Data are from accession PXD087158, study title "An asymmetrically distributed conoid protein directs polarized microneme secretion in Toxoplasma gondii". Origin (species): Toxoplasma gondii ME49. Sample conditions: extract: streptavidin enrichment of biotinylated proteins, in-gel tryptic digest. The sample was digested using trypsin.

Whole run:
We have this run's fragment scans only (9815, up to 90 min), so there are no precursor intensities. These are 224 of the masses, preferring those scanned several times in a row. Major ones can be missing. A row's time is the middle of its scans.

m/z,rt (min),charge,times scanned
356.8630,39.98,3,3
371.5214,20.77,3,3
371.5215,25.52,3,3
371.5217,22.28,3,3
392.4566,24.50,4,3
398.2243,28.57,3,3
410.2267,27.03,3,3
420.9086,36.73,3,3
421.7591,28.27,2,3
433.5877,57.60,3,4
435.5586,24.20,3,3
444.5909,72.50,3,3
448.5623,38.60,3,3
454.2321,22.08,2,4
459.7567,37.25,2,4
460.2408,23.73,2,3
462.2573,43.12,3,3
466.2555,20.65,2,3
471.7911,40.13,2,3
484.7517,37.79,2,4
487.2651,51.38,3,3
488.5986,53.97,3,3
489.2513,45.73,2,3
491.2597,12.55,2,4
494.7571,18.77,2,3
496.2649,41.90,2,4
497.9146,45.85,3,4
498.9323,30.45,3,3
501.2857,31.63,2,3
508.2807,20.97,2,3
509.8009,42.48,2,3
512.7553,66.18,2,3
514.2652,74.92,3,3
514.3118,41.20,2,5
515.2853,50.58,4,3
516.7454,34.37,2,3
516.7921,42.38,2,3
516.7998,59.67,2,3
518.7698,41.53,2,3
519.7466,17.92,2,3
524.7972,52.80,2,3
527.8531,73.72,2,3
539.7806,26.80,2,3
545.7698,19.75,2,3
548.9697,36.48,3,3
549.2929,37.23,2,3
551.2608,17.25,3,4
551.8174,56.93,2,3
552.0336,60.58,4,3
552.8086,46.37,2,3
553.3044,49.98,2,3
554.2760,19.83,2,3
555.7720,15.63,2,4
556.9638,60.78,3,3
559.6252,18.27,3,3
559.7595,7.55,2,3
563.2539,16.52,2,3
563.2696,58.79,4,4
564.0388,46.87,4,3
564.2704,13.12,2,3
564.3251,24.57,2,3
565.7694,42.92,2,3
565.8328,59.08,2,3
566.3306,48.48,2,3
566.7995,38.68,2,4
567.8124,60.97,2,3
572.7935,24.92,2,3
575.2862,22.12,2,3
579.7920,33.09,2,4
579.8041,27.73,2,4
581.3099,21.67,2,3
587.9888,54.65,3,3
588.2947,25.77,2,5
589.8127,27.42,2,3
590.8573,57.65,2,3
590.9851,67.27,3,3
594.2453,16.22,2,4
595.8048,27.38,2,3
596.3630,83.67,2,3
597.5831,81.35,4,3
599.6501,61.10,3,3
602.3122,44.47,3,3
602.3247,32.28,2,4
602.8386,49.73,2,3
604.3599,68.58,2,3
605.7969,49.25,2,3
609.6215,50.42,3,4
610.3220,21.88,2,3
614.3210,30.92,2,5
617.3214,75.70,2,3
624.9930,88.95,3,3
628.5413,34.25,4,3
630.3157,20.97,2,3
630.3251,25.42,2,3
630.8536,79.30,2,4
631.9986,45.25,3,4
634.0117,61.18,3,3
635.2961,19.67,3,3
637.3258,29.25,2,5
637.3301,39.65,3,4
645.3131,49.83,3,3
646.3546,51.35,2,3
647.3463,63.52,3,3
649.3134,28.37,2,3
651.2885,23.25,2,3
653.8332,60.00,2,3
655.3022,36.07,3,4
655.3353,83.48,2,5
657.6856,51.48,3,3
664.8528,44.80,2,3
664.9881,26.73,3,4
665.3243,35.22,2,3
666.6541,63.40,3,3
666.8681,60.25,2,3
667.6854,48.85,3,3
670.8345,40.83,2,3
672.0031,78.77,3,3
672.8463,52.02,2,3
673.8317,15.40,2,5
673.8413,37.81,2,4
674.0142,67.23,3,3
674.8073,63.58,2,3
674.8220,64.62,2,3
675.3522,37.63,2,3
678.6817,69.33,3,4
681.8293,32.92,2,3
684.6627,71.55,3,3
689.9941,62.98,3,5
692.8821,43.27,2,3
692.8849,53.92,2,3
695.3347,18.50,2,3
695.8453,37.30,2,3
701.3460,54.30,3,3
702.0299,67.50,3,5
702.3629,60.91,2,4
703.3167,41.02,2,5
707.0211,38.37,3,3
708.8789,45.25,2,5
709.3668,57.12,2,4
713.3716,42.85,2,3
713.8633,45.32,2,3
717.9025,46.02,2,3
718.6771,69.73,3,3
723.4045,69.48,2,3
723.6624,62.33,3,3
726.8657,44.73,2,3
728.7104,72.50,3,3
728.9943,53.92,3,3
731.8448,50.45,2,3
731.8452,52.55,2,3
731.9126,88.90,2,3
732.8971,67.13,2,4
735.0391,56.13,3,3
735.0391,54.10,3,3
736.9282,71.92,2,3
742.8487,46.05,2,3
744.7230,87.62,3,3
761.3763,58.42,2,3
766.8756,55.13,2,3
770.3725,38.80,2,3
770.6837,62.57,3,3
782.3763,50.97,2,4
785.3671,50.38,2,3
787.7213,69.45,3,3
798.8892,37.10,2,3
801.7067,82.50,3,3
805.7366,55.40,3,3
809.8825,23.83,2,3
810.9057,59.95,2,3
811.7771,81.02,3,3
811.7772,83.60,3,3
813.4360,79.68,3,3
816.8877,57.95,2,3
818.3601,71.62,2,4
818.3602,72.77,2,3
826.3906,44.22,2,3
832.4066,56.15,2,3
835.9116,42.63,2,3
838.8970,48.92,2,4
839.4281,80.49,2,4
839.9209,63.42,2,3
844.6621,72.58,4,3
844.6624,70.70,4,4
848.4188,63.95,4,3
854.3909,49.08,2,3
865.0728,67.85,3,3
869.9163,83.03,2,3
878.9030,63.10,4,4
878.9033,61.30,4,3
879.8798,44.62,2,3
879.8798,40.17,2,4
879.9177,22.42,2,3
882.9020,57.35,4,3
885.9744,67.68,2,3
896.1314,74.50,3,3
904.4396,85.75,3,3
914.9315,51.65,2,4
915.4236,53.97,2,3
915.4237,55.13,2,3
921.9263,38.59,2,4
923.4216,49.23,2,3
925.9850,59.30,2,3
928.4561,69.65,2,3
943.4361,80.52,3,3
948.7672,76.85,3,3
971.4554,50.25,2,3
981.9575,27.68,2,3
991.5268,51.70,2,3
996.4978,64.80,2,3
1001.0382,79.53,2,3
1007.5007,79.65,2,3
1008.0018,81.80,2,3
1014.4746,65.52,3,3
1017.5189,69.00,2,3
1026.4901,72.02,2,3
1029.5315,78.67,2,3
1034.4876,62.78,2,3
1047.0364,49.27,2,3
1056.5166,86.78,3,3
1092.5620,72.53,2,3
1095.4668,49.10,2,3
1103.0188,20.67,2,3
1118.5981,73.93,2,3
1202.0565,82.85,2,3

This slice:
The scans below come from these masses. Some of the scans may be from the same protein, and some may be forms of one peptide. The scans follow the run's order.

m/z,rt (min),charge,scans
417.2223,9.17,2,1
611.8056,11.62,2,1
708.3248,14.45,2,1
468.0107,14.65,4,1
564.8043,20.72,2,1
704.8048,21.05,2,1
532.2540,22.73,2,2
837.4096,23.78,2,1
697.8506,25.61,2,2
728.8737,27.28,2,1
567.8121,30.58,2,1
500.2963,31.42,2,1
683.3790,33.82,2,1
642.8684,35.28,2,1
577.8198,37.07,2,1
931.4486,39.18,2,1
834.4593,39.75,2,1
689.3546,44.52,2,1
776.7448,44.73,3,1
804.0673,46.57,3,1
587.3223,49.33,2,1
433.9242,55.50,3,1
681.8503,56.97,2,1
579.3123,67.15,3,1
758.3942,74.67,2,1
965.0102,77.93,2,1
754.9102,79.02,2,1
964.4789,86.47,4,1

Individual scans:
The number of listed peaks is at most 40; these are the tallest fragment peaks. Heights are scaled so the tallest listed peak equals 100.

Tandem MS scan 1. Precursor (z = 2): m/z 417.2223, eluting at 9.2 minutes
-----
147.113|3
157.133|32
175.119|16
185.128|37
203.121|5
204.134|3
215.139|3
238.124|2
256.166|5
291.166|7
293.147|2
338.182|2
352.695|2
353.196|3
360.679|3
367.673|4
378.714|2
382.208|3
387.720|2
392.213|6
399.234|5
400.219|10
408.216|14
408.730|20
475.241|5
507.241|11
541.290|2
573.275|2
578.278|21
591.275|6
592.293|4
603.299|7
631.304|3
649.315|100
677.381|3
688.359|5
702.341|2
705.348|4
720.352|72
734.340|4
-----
Peak labels: 147.113 -> y_1+ | 204.134 -> y_2+ | 291.166 -> y_3+ | 392.213 -> y_4+ | 507.241 -> y_5+ | 578.278 -> y_6+ | 649.315 -> y_7+ | 720.352 -> y_8+ | 360.679 -> y_8++ | 185.128 -> b_2+ | 256.166 -> b_3+ | 631.304 -> y_7-H2O+ | 702.341 -> y_8-H2O+ | 157.133 -> a_2+ | 408.216 -> precursor-H2O++
Assignment: IAAADTSGK, probability 99%
Protein: Uncharacterized protein (TGME49_313380, A0A125YKB4)

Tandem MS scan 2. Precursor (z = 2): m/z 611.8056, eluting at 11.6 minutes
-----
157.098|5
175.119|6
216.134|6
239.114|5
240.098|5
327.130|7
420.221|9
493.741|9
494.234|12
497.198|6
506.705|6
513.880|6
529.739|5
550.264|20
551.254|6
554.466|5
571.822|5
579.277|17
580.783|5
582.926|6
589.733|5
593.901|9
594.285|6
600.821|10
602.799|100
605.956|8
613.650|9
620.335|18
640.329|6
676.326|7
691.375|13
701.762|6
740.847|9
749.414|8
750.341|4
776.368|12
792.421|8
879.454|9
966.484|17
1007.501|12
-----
Peak labels: 175.119 -> y_1+ | 420.221 -> y_4+ | 620.335 -> y_6+ | 691.375 -> y_7+ | 792.421 -> y_8+ | 879.454 -> y_9+ | 966.484 -> y_10+ | 239.114 -> b_2-H2O+ | 240.098 -> b_2-NH3+ | 327.130 -> b_3-NH3+ | 602.799 -> precursor-H2O++
Assignment: QQSSTASLASSR, probability 99%
Protein: Uncharacterized protein (TGME49_216580, A0A125YUQ2)

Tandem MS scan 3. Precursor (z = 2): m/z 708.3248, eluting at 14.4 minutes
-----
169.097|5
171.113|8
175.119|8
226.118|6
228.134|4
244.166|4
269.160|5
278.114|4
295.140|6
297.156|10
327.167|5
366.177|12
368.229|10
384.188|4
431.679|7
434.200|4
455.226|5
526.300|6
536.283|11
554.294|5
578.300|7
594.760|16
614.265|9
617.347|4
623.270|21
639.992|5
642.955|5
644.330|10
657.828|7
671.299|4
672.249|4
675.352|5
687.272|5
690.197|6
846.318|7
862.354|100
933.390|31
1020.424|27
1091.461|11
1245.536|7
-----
Peak labels: 175.119 -> y_1+ | 434.200 -> y_4+ | 862.354 -> y_8+ | 431.679 -> y_8++ | 933.390 -> y_9+ | 1020.424 -> y_10+ | 1091.461 -> y_11+ | 594.760 -> y_12++ | 1245.536 -> y_13+ | 623.270 -> y_13++ | 171.113 -> b_2+ | 228.134 -> b_3+ | 554.294 -> b_7+ | 614.265 -> y_13-H2O++ | 536.283 -> b_7-H2O+ | 526.300 -> a_7+ | 169.097 -> int. PA | 226.118 -> int. AGP | 297.156 -> int. AGPA | 327.167 -> int. PASA
Assignment: VAGPASAPESDSGDR, probability 99%
Protein: Peptidase family T4 protein (TGME49_232060, A0A125YFN2)

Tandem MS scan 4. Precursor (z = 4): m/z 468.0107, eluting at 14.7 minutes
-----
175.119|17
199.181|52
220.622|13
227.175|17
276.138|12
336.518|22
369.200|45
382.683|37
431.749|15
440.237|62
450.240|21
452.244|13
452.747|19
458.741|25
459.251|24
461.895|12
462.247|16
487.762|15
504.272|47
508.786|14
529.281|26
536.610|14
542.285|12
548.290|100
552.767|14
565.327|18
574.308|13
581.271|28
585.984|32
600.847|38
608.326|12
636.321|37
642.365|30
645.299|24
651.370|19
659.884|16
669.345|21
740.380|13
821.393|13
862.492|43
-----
Peak labels: 175.119 -> y_1+ | 369.200 -> y_3+ | 440.237 -> y_4+ | 220.622 -> y_4++ | 669.345 -> y_6+ | 740.380 -> y_7+ | 504.272 -> y_10++ | 336.518 -> y_10+++ | 608.326 -> y_12++ | 548.290 -> y_16+++ | 585.984 -> y_17+++ | 227.175 -> b_2+ | 862.492 -> b_8+ | 431.749 -> b_8++ | 508.786 -> b_10++ | 565.327 -> b_11++ | 600.847 -> b_12++ | 651.370 -> b_13++ | 276.138 -> y_5-NH3++ | 642.365 -> b_13-H2O++ | 199.181 -> a_2+
Assignment: LLSSRPAHPGLATQAGHR, probability 99%
Protein: KH domain protein (TGME49_320080, A0A125YV73)

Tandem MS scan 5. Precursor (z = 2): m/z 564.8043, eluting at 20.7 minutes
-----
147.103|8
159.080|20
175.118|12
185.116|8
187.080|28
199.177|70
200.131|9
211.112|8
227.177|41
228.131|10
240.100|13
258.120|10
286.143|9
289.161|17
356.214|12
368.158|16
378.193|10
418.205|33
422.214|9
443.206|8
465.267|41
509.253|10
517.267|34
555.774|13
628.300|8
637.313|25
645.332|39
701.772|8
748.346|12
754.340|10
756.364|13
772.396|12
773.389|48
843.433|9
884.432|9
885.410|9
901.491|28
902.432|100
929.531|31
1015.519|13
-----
Peak labels: 175.118 -> y_1+ | 289.161 -> y_2+ | 418.205 -> y_3+ | 517.267 -> y_4+ | 645.332 -> y_5+ | 773.389 -> y_6+ | 902.432 -> y_7+ | 1015.519 -> y_8+ | 227.177 -> b_2+ | 356.214 -> b_3+ | 628.300 -> y_5-NH3+ | 756.364 -> y_6-NH3+ | 378.193 -> y_6-H2O++ | 884.432 -> y_7-H2O+ | 885.410 -> y_7-NH3+ | 443.206 -> y_7-NH3++ | 199.177 -> a_2+
Assignment: LLEQQVENR, probability 99%
Protein: KH domain protein (TGME49_320080, A0A125YV73)

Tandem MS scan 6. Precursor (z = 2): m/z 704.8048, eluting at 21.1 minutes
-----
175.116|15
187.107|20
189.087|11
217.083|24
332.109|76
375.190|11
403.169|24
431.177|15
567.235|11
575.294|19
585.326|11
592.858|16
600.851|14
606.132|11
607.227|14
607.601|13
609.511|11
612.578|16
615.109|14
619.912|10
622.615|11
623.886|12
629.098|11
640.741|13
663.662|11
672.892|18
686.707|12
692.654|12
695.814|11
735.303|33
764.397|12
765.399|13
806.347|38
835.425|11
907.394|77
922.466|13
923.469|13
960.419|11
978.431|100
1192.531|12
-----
Peak labels: 175.116 -> y_1+ | 735.303 -> y_6+ | 806.347 -> y_7+ | 907.394 -> y_8+ | 978.431 -> y_9+ | 1192.531 -> y_11+ | 217.083 -> b_2+ | 332.109 -> b_3+ | 431.177 -> b_4+ | 960.419 -> y_9-H2O+ | 189.087 -> a_2+
Assignment: SEDVATAC(cam)AEAER, probability 99%
Protein: Peptidase family T4 protein (TGME49_232060, A0A125YFN2)

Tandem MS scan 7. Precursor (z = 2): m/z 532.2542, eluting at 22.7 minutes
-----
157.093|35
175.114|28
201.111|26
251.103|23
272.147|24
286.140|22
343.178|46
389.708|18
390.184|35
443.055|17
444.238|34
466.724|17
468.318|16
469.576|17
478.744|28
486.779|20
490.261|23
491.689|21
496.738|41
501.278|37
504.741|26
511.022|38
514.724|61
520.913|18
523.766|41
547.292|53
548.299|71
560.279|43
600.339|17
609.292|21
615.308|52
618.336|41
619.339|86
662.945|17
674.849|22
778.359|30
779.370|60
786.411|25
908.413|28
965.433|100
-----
Peak labels: 547.292 -> y_5+ | 618.336 -> y_6+ | 778.359 -> y_7+ | 286.140 -> b_3+
Assignment: VGEC(cam)AGFAPR, probability 90%
Protein: Peptidase family T4 protein (TGME49_232060, A0A125YFN2)

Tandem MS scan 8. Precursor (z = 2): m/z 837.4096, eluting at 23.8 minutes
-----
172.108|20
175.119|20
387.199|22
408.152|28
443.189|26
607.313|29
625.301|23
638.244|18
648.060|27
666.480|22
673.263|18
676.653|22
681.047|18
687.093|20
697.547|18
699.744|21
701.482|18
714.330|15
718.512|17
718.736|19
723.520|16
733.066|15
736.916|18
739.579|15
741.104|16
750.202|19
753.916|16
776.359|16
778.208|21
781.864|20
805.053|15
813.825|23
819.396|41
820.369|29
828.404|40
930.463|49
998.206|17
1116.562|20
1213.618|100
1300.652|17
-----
Peak labels: 175.119 -> y_1+ | 387.199 -> y_3+ | 930.463 -> y_9+ | 1116.562 -> y_11+ | 1213.618 -> y_12+ | 607.313 -> y_12++ | 1300.652 -> y_13+ | 443.189 -> b_5-H2O+ | 172.108 -> a_2+ | 828.404 -> precursor-H2O++
Assignment: QASSSPSVTGGVQTPDR, probability 90%
Protein: Uncharacterized protein (TGME49_216580, A0A125YUQ2)

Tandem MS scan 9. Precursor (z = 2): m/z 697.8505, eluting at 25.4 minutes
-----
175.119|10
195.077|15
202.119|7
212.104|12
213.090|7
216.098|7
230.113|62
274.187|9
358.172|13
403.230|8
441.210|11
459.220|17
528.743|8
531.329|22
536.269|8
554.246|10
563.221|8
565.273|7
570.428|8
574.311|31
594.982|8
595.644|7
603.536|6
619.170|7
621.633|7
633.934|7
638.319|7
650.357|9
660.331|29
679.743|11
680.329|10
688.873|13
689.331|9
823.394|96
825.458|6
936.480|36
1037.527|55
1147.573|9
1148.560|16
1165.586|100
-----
Peak labels: 175.119 -> y_1+ | 274.187 -> y_2+ | 403.230 -> y_3+ | 660.331 -> y_5+ | 823.394 -> y_6+ | 936.480 -> y_7+ | 1037.527 -> y_8+ | 1165.586 -> y_9+ | 230.113 -> b_2+ | 358.172 -> b_3+ | 459.220 -> b_4+ | 1147.573 -> y_9-H2O+ | 1148.560 -> y_9-NH3+ | 638.319 -> y_10-H2O++ | 212.104 -> b_2-H2O+ | 441.210 -> b_4-H2O+ | 202.119 -> a_2+ | 689.331 -> precursor-NH3++
Assignment: TQQTIYEQEVR, probability 99%
Protein: Uncharacterized protein (TGME49_313380, A0A125YKB4)

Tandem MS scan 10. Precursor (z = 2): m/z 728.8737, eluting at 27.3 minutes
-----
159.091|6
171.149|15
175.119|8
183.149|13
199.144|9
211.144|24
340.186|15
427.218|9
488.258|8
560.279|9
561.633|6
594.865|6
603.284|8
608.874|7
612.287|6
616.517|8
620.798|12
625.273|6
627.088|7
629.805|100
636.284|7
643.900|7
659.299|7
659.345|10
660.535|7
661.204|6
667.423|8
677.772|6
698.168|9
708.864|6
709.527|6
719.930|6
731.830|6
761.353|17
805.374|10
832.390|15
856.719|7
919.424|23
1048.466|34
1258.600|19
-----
Peak labels: 175.119 -> y_1+ | 488.258 -> y_5+ | 603.284 -> y_6+ | 761.353 -> y_8+ | 832.390 -> y_9+ | 919.424 -> y_10+ | 1048.466 -> y_11+ | 1258.600 -> y_13+ | 629.805 -> y_13++ | 199.144 -> b_2+ | 620.798 -> y_13-H2O++ | 171.149 -> a_2+ | 183.149 -> int. PL-CO | 211.144 -> int. PL | 340.186 -> int. PLE | 427.218 -> int. PLES
Assignment: VVPLESAGTDAGGQR, probability 99%
Protein: KH domain protein (TGME49_320080, A0A125YV73)

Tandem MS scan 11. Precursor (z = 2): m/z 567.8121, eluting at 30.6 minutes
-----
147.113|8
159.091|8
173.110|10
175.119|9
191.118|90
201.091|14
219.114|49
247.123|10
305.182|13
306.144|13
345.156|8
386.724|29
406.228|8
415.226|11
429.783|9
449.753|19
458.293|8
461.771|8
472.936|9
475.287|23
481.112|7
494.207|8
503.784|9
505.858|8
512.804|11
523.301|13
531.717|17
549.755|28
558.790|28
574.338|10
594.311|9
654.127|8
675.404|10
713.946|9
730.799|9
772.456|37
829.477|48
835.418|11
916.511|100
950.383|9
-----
Peak labels: 147.113 -> y_1+ | 305.182 -> y_3+ | 475.287 -> y_5+ | 675.404 -> y_7+ | 772.456 -> y_8+ | 829.477 -> y_9+ | 916.511 -> y_10+ | 219.114 -> b_2+ | 306.144 -> b_3+ | 449.753 -> y_10-H2O++ | 345.156 -> b_4-H2O+ | 191.118 -> a_2+
Assignment: AFSGPTVAVASK, probability 99%
Protein: KH domain protein (TGME49_320080, A0A125YV73)

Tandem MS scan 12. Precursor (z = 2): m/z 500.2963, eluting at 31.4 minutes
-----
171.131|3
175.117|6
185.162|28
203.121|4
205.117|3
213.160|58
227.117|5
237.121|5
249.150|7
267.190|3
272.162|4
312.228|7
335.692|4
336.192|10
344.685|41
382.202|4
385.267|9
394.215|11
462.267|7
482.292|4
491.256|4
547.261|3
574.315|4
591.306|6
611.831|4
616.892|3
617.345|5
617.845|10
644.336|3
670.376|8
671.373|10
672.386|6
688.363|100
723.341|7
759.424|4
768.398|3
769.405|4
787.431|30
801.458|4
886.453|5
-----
Peak labels: 175.117 -> y_1+ | 462.267 -> y_4+ | 591.306 -> y_5+ | 688.363 -> y_6+ | 344.685 -> y_6++ | 787.431 -> y_7+ | 394.215 -> y_7++ | 213.160 -> b_2+ | 312.228 -> b_3+ | 185.162 -> a_2+
Assignment: LVVPETSVR, probability 99%
Protein: KH domain protein (TGME49_320080, A0A125YV73)

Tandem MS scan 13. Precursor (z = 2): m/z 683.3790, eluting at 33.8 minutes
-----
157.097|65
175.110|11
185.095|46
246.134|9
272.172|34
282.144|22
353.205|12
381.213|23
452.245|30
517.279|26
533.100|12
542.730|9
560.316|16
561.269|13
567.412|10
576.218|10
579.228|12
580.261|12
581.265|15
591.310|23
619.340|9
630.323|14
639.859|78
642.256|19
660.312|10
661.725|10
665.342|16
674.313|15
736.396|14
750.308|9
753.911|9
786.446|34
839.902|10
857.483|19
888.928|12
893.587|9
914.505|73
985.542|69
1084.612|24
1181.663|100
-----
Peak labels: 517.279 -> y_5+ | 786.446 -> y_8+ | 857.483 -> y_9+ | 914.505 -> y_10+ | 985.542 -> y_11+ | 1084.612 -> y_12+ | 1181.663 -> y_13+ | 639.859 -> y_14++ | 185.095 -> b_2+ | 282.144 -> b_3+ | 381.213 -> b_4+ | 452.245 -> b_5+ | 736.396 -> b_9+ | 157.097 -> a_2+
Assignment: SPPVAGAGVLPASSR, probability 99%
Protein: KH domain protein (TGME49_320080, A0A125YV73)

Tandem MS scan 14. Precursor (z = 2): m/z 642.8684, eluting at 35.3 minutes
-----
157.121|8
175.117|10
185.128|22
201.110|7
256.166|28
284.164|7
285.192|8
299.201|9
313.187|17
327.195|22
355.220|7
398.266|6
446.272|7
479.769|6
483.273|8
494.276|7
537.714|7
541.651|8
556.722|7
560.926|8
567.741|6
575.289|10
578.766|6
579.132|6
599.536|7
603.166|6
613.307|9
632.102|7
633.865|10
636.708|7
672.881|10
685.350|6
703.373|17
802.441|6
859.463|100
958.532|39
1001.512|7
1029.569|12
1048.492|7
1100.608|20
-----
Peak labels: 175.117 -> y_1+ | 446.272 -> y_4+ | 703.373 -> y_6+ | 802.441 -> y_7+ | 859.463 -> y_8+ | 958.532 -> y_9+ | 479.769 -> y_9++ | 1029.569 -> y_10+ | 1100.608 -> y_11+ | 185.128 -> b_2+ | 256.166 -> b_3+ | 633.865 -> precursor-H2O++ | 313.187 -> int. AAAV
Assignment: IAAAVGVQESIAR, probability 99%
Protein: KH domain protein (TGME49_320080, A0A125YV73)

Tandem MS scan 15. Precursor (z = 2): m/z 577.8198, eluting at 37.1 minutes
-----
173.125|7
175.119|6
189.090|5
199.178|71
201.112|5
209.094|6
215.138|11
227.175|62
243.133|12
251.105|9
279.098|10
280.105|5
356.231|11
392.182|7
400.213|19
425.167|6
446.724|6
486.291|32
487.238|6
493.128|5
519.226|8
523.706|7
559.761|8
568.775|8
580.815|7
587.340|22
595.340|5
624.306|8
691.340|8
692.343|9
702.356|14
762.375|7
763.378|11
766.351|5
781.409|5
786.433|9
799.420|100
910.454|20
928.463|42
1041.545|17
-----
Peak labels: 486.291 -> y_4+ | 587.340 -> y_5+ | 799.420 -> y_7+ | 400.213 -> y_7++ | 928.463 -> y_8+ | 1041.545 -> y_9+ | 227.175 -> b_2+ | 781.409 -> y_7-H2O+ | 910.454 -> y_8-H2O+ | 199.178 -> a_2+ | 215.138 -> int. LE-CO | 243.133 -> int. LE
Assignment: ILEPDTPLEK, probability 99%
Protein: Immune mapped protein 2 N-terminal domain-containing protein (TGME49_225940, S8F0U5)

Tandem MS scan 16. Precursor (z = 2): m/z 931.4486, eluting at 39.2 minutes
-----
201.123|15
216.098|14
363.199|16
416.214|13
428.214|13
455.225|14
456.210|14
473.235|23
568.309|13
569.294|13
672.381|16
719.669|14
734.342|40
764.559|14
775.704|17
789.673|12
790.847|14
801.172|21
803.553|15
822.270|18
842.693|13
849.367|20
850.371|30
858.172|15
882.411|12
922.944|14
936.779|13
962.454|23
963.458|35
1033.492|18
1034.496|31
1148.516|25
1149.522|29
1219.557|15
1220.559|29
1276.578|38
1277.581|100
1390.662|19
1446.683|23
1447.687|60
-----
Peak labels: 363.199 -> y_3+ | 734.342 -> y_7+ | 849.367 -> y_8+ | 962.454 -> y_9+ | 1033.492 -> y_10+ | 1148.516 -> y_11+ | 1219.557 -> y_12+ | 1276.578 -> y_13+ | 1446.683 -> y_15+ | 201.123 -> b_2+ | 416.214 -> b_4+ | 473.235 -> b_5+ | 455.225 -> b_5-H2O+ | 456.210 -> b_5-NH3+ | 568.309 -> b_6-H2O+ | 569.294 -> b_6-NH3+ | 1149.522 -> y_11+ iso1
Assignment: LSNTGLGADALDGDAQSTR, probability 99%
Protein: KH domain protein (TGME49_320080, A0A125YV73)

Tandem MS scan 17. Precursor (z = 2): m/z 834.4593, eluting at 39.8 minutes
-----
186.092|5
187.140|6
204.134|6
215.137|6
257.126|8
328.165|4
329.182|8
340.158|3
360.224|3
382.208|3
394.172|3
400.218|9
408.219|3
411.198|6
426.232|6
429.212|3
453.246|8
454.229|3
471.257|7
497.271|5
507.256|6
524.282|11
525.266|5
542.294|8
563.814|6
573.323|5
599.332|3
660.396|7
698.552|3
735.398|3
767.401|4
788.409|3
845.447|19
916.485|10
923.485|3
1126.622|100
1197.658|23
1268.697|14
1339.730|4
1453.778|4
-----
Peak labels: 204.134 -> y_2+ | 360.224 -> y_4+ | 845.447 -> y_10+ | 916.485 -> y_11+ | 1126.622 -> y_13+ | 563.814 -> y_13++ | 1197.658 -> y_14+ | 599.332 -> y_14++ | 1268.697 -> y_15+ | 1339.730 -> y_16+ | 1453.778 -> y_17+ | 215.137 -> b_2+ | 329.182 -> b_3+ | 400.218 -> b_4+ | 471.257 -> b_5+ | 542.294 -> b_6+ | 382.208 -> b_4-H2O+ | 453.246 -> b_5-H2O+ | 454.229 -> b_5-NH3+ | 524.282 -> b_6-H2O+ | 525.266 -> b_6-NH3+ | 735.398 -> b_8-NH3+ | 257.126 -> int. NAA
Assignment: TLNAAAPLAGQSGGVGVGK, probability 99%
Protein: KH domain protein (TGME49_320080, A0A125YV73)

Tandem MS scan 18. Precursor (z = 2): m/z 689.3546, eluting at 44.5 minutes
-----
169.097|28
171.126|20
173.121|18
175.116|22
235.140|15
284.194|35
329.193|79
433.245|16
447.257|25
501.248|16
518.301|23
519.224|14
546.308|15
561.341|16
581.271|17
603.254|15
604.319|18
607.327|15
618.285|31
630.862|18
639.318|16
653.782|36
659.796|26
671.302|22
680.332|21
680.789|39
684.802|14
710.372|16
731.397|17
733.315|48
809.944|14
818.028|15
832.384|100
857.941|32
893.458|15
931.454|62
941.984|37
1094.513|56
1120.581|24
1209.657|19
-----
Peak labels: 175.116 -> y_1+ | 329.193 -> y_3+ | 618.285 -> y_6+ | 733.315 -> y_7+ | 832.384 -> y_8+ | 931.454 -> y_9+ | 1094.513 -> y_10+ | 284.194 -> b_3+ | 447.257 -> b_4+
Assignment: GIIYVVDSSDPGR, probability 99%
Protein: ADP-ribosylation factor family protein (TGME49_291800, A0A125YHK6)

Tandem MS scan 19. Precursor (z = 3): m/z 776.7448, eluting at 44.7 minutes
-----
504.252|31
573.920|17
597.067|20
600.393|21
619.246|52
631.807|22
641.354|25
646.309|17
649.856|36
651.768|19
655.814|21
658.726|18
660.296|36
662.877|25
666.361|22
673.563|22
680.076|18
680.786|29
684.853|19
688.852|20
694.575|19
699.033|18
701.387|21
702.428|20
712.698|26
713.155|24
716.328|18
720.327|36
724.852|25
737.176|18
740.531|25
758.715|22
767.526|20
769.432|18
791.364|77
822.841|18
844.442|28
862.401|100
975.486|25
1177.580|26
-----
Peak labels: 504.252 -> y_6+ | 720.327 -> y_8+ | 791.364 -> y_9+ | 862.401 -> y_10+ | 975.486 -> y_11+ | 1177.580 -> y_13+ | 769.432 -> b_16++
Assignment: KPTAAPLANSSLTTLAATDGGAGSR, probability 90%
Protein: Uncharacterized protein (TGME49_216580, A0A125YUQ2)

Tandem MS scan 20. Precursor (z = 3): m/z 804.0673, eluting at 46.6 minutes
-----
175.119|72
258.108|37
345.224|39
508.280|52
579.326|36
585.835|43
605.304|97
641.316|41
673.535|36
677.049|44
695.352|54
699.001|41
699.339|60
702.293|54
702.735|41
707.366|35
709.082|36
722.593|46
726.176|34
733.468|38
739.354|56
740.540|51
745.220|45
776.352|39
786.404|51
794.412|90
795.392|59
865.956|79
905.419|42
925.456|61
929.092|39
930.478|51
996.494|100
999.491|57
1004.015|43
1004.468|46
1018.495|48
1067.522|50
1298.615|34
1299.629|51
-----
Peak labels: 175.119 -> y_1+ | 345.224 -> y_3+ | 579.326 -> y_5+ | 794.412 -> y_7+ | 925.456 -> y_8+ | 996.494 -> y_9+ | 1067.522 -> y_10+ | 1298.615 -> y_13+ | 605.304 -> b_6+ | 999.491 -> b_10+ | 699.339 -> b_15-NH3++ | 508.280 -> int. PPEAL | 1299.629 -> y_13+ iso1
Assignment: KNAGAYPPEALGSSAAMSQAYAVR, probability 90%
Protein: KH domain protein (TGME49_320080, A0A125YV73)

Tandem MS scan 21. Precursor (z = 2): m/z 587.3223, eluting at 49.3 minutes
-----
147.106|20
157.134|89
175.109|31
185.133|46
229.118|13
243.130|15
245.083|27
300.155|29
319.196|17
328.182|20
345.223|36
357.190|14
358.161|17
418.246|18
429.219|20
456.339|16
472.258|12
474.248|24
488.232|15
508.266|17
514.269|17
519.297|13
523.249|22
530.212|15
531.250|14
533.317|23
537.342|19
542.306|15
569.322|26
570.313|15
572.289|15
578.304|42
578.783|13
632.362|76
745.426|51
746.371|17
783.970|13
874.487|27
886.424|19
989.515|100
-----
Peak labels: 319.196 -> y_3+ | 632.362 -> y_6+ | 874.487 -> y_8+ | 989.515 -> y_9+ | 300.155 -> b_3+ | 157.134 -> a_2+ | 358.161 -> int. LDE
Assignment: ALDEIVDVATK, probability 90%
Protein: KH domain protein (TGME49_320080, A0A125YV73)

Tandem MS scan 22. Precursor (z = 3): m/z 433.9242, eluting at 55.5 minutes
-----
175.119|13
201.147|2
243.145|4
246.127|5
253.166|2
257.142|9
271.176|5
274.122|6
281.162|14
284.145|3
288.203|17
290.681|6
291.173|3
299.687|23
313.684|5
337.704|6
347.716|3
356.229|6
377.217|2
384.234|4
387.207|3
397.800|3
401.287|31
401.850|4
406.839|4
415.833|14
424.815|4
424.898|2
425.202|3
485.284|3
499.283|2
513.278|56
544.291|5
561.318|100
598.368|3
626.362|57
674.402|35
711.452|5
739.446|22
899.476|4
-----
Peak labels: 175.119 -> y_1+ | 288.203 -> y_2+ | 401.287 -> y_3+ | 201.147 -> y_3++ | 561.318 -> y_4+ | 281.162 -> y_4++ | 674.402 -> y_5+ | 337.704 -> y_5++ | 384.234 -> b_3+ | 513.278 -> b_4+ | 257.142 -> b_4++ | 626.362 -> b_5+ | 313.684 -> b_5++ | 739.446 -> b_6+ | 899.476 -> b_7+ | 271.176 -> y_2-NH3+ | 544.291 -> y_4-NH3+ | 253.166 -> b_2-NH3+ | 485.284 -> a_4+ | 598.368 -> a_5+ | 711.452 -> a_6+ | 246.127 -> int. LC(cam)-CO | 274.122 -> int. LC(cam) | 387.207 -> int. LLC(cam)
Assignment: LRNELLC(cam)LLR, probability 99%
Protein: KH domain protein (TGME49_320080, A0A125YV73)

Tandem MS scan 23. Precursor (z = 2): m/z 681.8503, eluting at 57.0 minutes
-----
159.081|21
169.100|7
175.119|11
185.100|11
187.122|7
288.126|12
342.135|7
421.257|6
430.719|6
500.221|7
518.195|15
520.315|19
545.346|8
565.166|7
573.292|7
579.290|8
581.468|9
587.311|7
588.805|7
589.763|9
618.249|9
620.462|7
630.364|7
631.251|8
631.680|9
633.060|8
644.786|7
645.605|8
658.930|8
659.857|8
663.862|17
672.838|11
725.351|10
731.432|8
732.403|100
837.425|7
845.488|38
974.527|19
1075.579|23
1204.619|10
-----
Peak labels: 175.119 -> y_1+ | 421.257 -> y_3+ | 732.403 -> y_6+ | 845.488 -> y_7+ | 974.527 -> y_8+ | 1075.579 -> y_9+ | 1204.619 -> y_10+ | 672.838 -> precursor-H2O++
Assignment: SAETELPDVFVR, probability 99%
Protein: KH domain protein (TGME49_320080, A0A125YV73)

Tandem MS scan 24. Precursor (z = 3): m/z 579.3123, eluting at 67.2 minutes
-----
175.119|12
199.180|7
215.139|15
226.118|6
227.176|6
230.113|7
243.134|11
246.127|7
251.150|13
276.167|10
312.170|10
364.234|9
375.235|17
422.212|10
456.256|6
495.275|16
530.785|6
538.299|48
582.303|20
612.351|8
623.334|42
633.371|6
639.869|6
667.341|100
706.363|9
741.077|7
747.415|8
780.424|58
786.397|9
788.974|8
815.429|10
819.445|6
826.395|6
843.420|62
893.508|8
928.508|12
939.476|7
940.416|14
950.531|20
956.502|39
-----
Peak labels: 175.119 -> y_1+ | 276.167 -> y_2+ | 375.235 -> y_3+ | 538.299 -> y_4+ | 667.341 -> y_5+ | 780.424 -> y_6+ | 893.508 -> y_7+ | 950.531 -> y_8+ | 251.150 -> b_2+ | 364.234 -> b_3+ | 495.275 -> b_4+ | 623.334 -> b_5+ | 312.170 -> b_5++ | 786.397 -> b_6+ | 843.420 -> b_7+ | 422.212 -> b_7++ | 956.502 -> b_8+ | 826.395 -> b_7-NH3+ | 939.476 -> b_8-NH3+ | 815.429 -> a_7+ | 928.508 -> a_8+ | 199.180 -> int. LL-CO | 215.139 -> int. IE-CO | 227.176 -> int. LL | 243.134 -> int. IE
Assignment: HLLMQYGLIEYVTR, probability 99%
Protein: Uncharacterized protein (TGME49_313380, A0A125YKB4)

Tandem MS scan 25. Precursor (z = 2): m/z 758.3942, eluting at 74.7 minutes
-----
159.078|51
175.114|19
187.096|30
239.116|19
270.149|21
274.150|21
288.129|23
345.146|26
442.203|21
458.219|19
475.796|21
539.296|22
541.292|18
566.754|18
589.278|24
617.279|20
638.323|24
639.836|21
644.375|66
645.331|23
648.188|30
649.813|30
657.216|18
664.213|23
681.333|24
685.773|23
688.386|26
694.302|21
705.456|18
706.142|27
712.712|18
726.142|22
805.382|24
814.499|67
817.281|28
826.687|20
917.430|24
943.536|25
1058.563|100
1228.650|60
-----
Peak labels: 814.499 -> y_7+ | 943.536 -> y_8+ | 1058.563 -> y_9+ | 1228.650 -> y_11+ | 159.078 -> b_2+ | 345.146 -> b_4+ | 458.219 -> b_5+
Assignment: TGEGIDEGIAWLVR, probability 90%
Protein: ADP-ribosylation factor family protein (TGME49_291800, A0A125YHK6)

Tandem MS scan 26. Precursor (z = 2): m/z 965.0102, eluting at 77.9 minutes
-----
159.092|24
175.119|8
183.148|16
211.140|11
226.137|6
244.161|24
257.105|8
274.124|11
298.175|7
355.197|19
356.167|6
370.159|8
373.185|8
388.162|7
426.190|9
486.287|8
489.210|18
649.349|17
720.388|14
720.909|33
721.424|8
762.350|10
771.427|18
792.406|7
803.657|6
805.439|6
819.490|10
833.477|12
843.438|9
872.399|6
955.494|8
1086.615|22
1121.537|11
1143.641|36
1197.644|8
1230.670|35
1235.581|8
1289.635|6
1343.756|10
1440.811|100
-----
Peak labels: 244.161 -> y_2+ | 486.287 -> y_4+ | 649.349 -> y_5+ | 720.388 -> y_6+ | 833.477 -> y_7+ | 1086.615 -> y_10+ | 1143.641 -> y_11+ | 1230.670 -> y_12+ | 1343.756 -> y_13+ | 1440.811 -> y_14+ | 720.909 -> y_14++ | 771.427 -> y_15++ | 274.124 -> b_2+ | 388.162 -> b_3+ | 489.210 -> b_4+ | 355.197 -> y_3-H2O+ | 298.175 -> int. PLS | 159.092 -> immonium W
Assignment: WSNTPLSGPGVLAYIEPK, probability 99%
Protein: Immune mapped protein 2 N-terminal domain-containing protein (TGME49_225940, S8F0U5)

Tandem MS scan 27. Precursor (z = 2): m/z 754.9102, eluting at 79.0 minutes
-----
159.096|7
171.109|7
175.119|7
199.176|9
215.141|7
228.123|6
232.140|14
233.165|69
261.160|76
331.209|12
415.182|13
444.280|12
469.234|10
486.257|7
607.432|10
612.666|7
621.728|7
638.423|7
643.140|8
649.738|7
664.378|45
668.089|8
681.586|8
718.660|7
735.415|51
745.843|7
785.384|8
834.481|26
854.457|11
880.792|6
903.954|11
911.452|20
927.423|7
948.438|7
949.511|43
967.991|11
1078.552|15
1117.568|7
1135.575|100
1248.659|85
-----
Peak labels: 175.119 -> y_1+ | 232.140 -> y_2+ | 331.209 -> y_3+ | 664.378 -> y_6+ | 735.415 -> y_7+ | 834.481 -> y_8+ | 949.511 -> y_9+ | 1078.552 -> y_10+ | 1135.575 -> y_11+ | 1248.659 -> y_12+ | 261.160 -> b_2+ | 1117.568 -> y_11-H2O+ | 233.165 -> a_2+ | 415.182 -> int. LGED
Assignment: FLLGEDVAGYLVGR, probability 99%
Protein: KH domain protein (TGME49_320080, A0A125YV73)

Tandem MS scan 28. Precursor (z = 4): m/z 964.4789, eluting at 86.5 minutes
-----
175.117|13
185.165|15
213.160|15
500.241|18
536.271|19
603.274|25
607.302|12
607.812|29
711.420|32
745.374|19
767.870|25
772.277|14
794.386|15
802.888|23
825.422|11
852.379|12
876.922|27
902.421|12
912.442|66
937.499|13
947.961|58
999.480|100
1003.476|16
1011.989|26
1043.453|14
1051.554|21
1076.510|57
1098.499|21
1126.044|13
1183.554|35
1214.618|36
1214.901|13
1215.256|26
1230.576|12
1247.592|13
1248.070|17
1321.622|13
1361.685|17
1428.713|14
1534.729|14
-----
Peak labels: 175.117 -> y_1+ | 603.274 -> y_5+ | 902.421 -> y_8+ | 999.480 -> y_9+ | 500.241 -> y_9++ | 213.160 -> b_2+ | 711.420 -> b_6+ | 1051.554 -> b_9+ | 1214.618 -> b_10+ | 607.812 -> b_10++ | 1361.685 -> b_11+ | 745.374 -> b_12++ | 1428.713 -> b_25++ | 185.165 -> a_2+
Assignment: LVLDRNPENYFQVVEQAAFAPAHM(ox)VPGIEPSEDR, probability 30%; or LVLDRNP(ox)ENYFQVVEQAAFAPAHMVPGIEPSEDR, probability 5%

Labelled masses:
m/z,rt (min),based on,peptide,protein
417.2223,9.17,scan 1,IAAADTSGK,Uncharacterized protein (A0A125YKB4)
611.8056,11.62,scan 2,QQSSTASLASSR,Uncharacterized protein (A0A125YUQ2)
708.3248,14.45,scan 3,VAGPASAPESDSGDR,Peptidase family T4 protein (A0A125YFN2)
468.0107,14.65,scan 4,LLSSRPAHPGLATQAGHR,KH domain protein (A0A125YV73)
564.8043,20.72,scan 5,LLEQQVENR,KH domain protein (A0A125YV73)
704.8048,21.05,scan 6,SEDVATAC(cam)AEAER,Peptidase family T4 protein (A0A125YFN2)
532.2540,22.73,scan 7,VGEC(cam)AGFAPR,Peptidase family T4 protein (A0A125YFN2)
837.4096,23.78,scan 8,QASSSPSVTGGVQTPDR,Uncharacterized protein (A0A125YUQ2)
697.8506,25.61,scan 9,TQQTIYEQEVR,Uncharacterized protein (A0A125YKB4)
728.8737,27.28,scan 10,VVPLESAGTDAGGQR,KH domain protein (A0A125YV73)
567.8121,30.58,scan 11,AFSGPTVAVASK,KH domain protein (A0A125YV73)
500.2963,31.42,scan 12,LVVPETSVR,KH domain protein (A0A125YV73)
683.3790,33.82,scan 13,SPPVAGAGVLPASSR,KH domain protein (A0A125YV73)
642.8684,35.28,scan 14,IAAAVGVQESIAR,KH domain protein (A0A125YV73)
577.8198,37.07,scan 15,ILEPDTPLEK,Immune mapped protein 2 N-terminal domain-containing protein (S8F0U5)
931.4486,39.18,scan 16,LSNTGLGADALDGDAQSTR,KH domain protein (A0A125YV73)
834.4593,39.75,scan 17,TLNAAAPLAGQSGGVGVGK,KH domain protein (A0A125YV73)
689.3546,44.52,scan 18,GIIYVVDSSDPGR,ADP-ribosylation factor family protein (A0A125YHK6)
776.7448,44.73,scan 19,KPTAAPLANSSLTTLAATDGGAGSR,Uncharacterized protein (A0A125YUQ2)
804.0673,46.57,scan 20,KNAGAYPPEALGSSAAMSQAYAVR,KH domain protein (A0A125YV73)
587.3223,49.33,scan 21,ALDEIVDVATK,KH domain protein (A0A125YV73)
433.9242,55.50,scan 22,LRNELLC(cam)LLR,KH domain protein (A0A125YV73)
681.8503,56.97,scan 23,SAETELPDVFVR,KH domain protein (A0A125YV73)
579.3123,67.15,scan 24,HLLMQYGLIEYVTR,Uncharacterized protein (A0A125YKB4)
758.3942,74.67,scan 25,TGEGIDEGIAWLVR,ADP-ribosylation factor family protein (A0A125YHK6)
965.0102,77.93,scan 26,WSNTPLSGPGVLAYIEPK,Immune mapped protein 2 N-terminal domain-containing protein (S8F0U5)
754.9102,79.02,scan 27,FLLGEDVAGYLVGR,KH domain protein (A0A125YV73)
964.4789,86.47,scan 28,LVLDRNPENYFQVVEQAAFAPAHM(ox)VPGIEPSEDR (only a guess),-

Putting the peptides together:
- Scans 1, 9 and 24: 3 peptides of Uncharacterized protein (TGME49_313380, A0A125YKB4). These scans cover residues 54-67, 184-194 and 228-236 of its 274 residues.
- Scans 2, 8 and 19: 3 peptides of Uncharacterized protein (TGME49_216580, A0A125YUQ2). These scans cover residues 476-487, 505-529 and 533-549 of its 1327 residues.
- Scans 3, 6 and 7: 3 peptides of Peptidase family T4 protein (TGME49_232060, A0A125YFN2). These scans cover residues 167-179, 182-196 and 283-292 of its 469 residues.
- Scans 4, 5, 10, 11, 12, 13, 14, 16, 17, 20, 21, 22, 23 and 27: 14 peptides of KH domain protein (TGME49_320080, A0A125YV73). These scans cover residues 278-289, 326-339, 373-396, 422-439, 667-697, 776-799, 850-867, 987-1001, 1103-1131 and 1475-1489 of its 1673 residues.
- Scans 15 and 26: 2 peptides of Immune mapped protein 2 N-terminal domain-containing protein (TGME49_225940, S8F0U5). These scans cover residues 165-182 and 262-271 of its 315 residues.
- Scans 18 and 25: 2 peptides of ADP-ribosylation factor family protein (TGME49_291800, A0A125YHK6). These scans cover residues 89-101 and 163-176 of its 202 residues.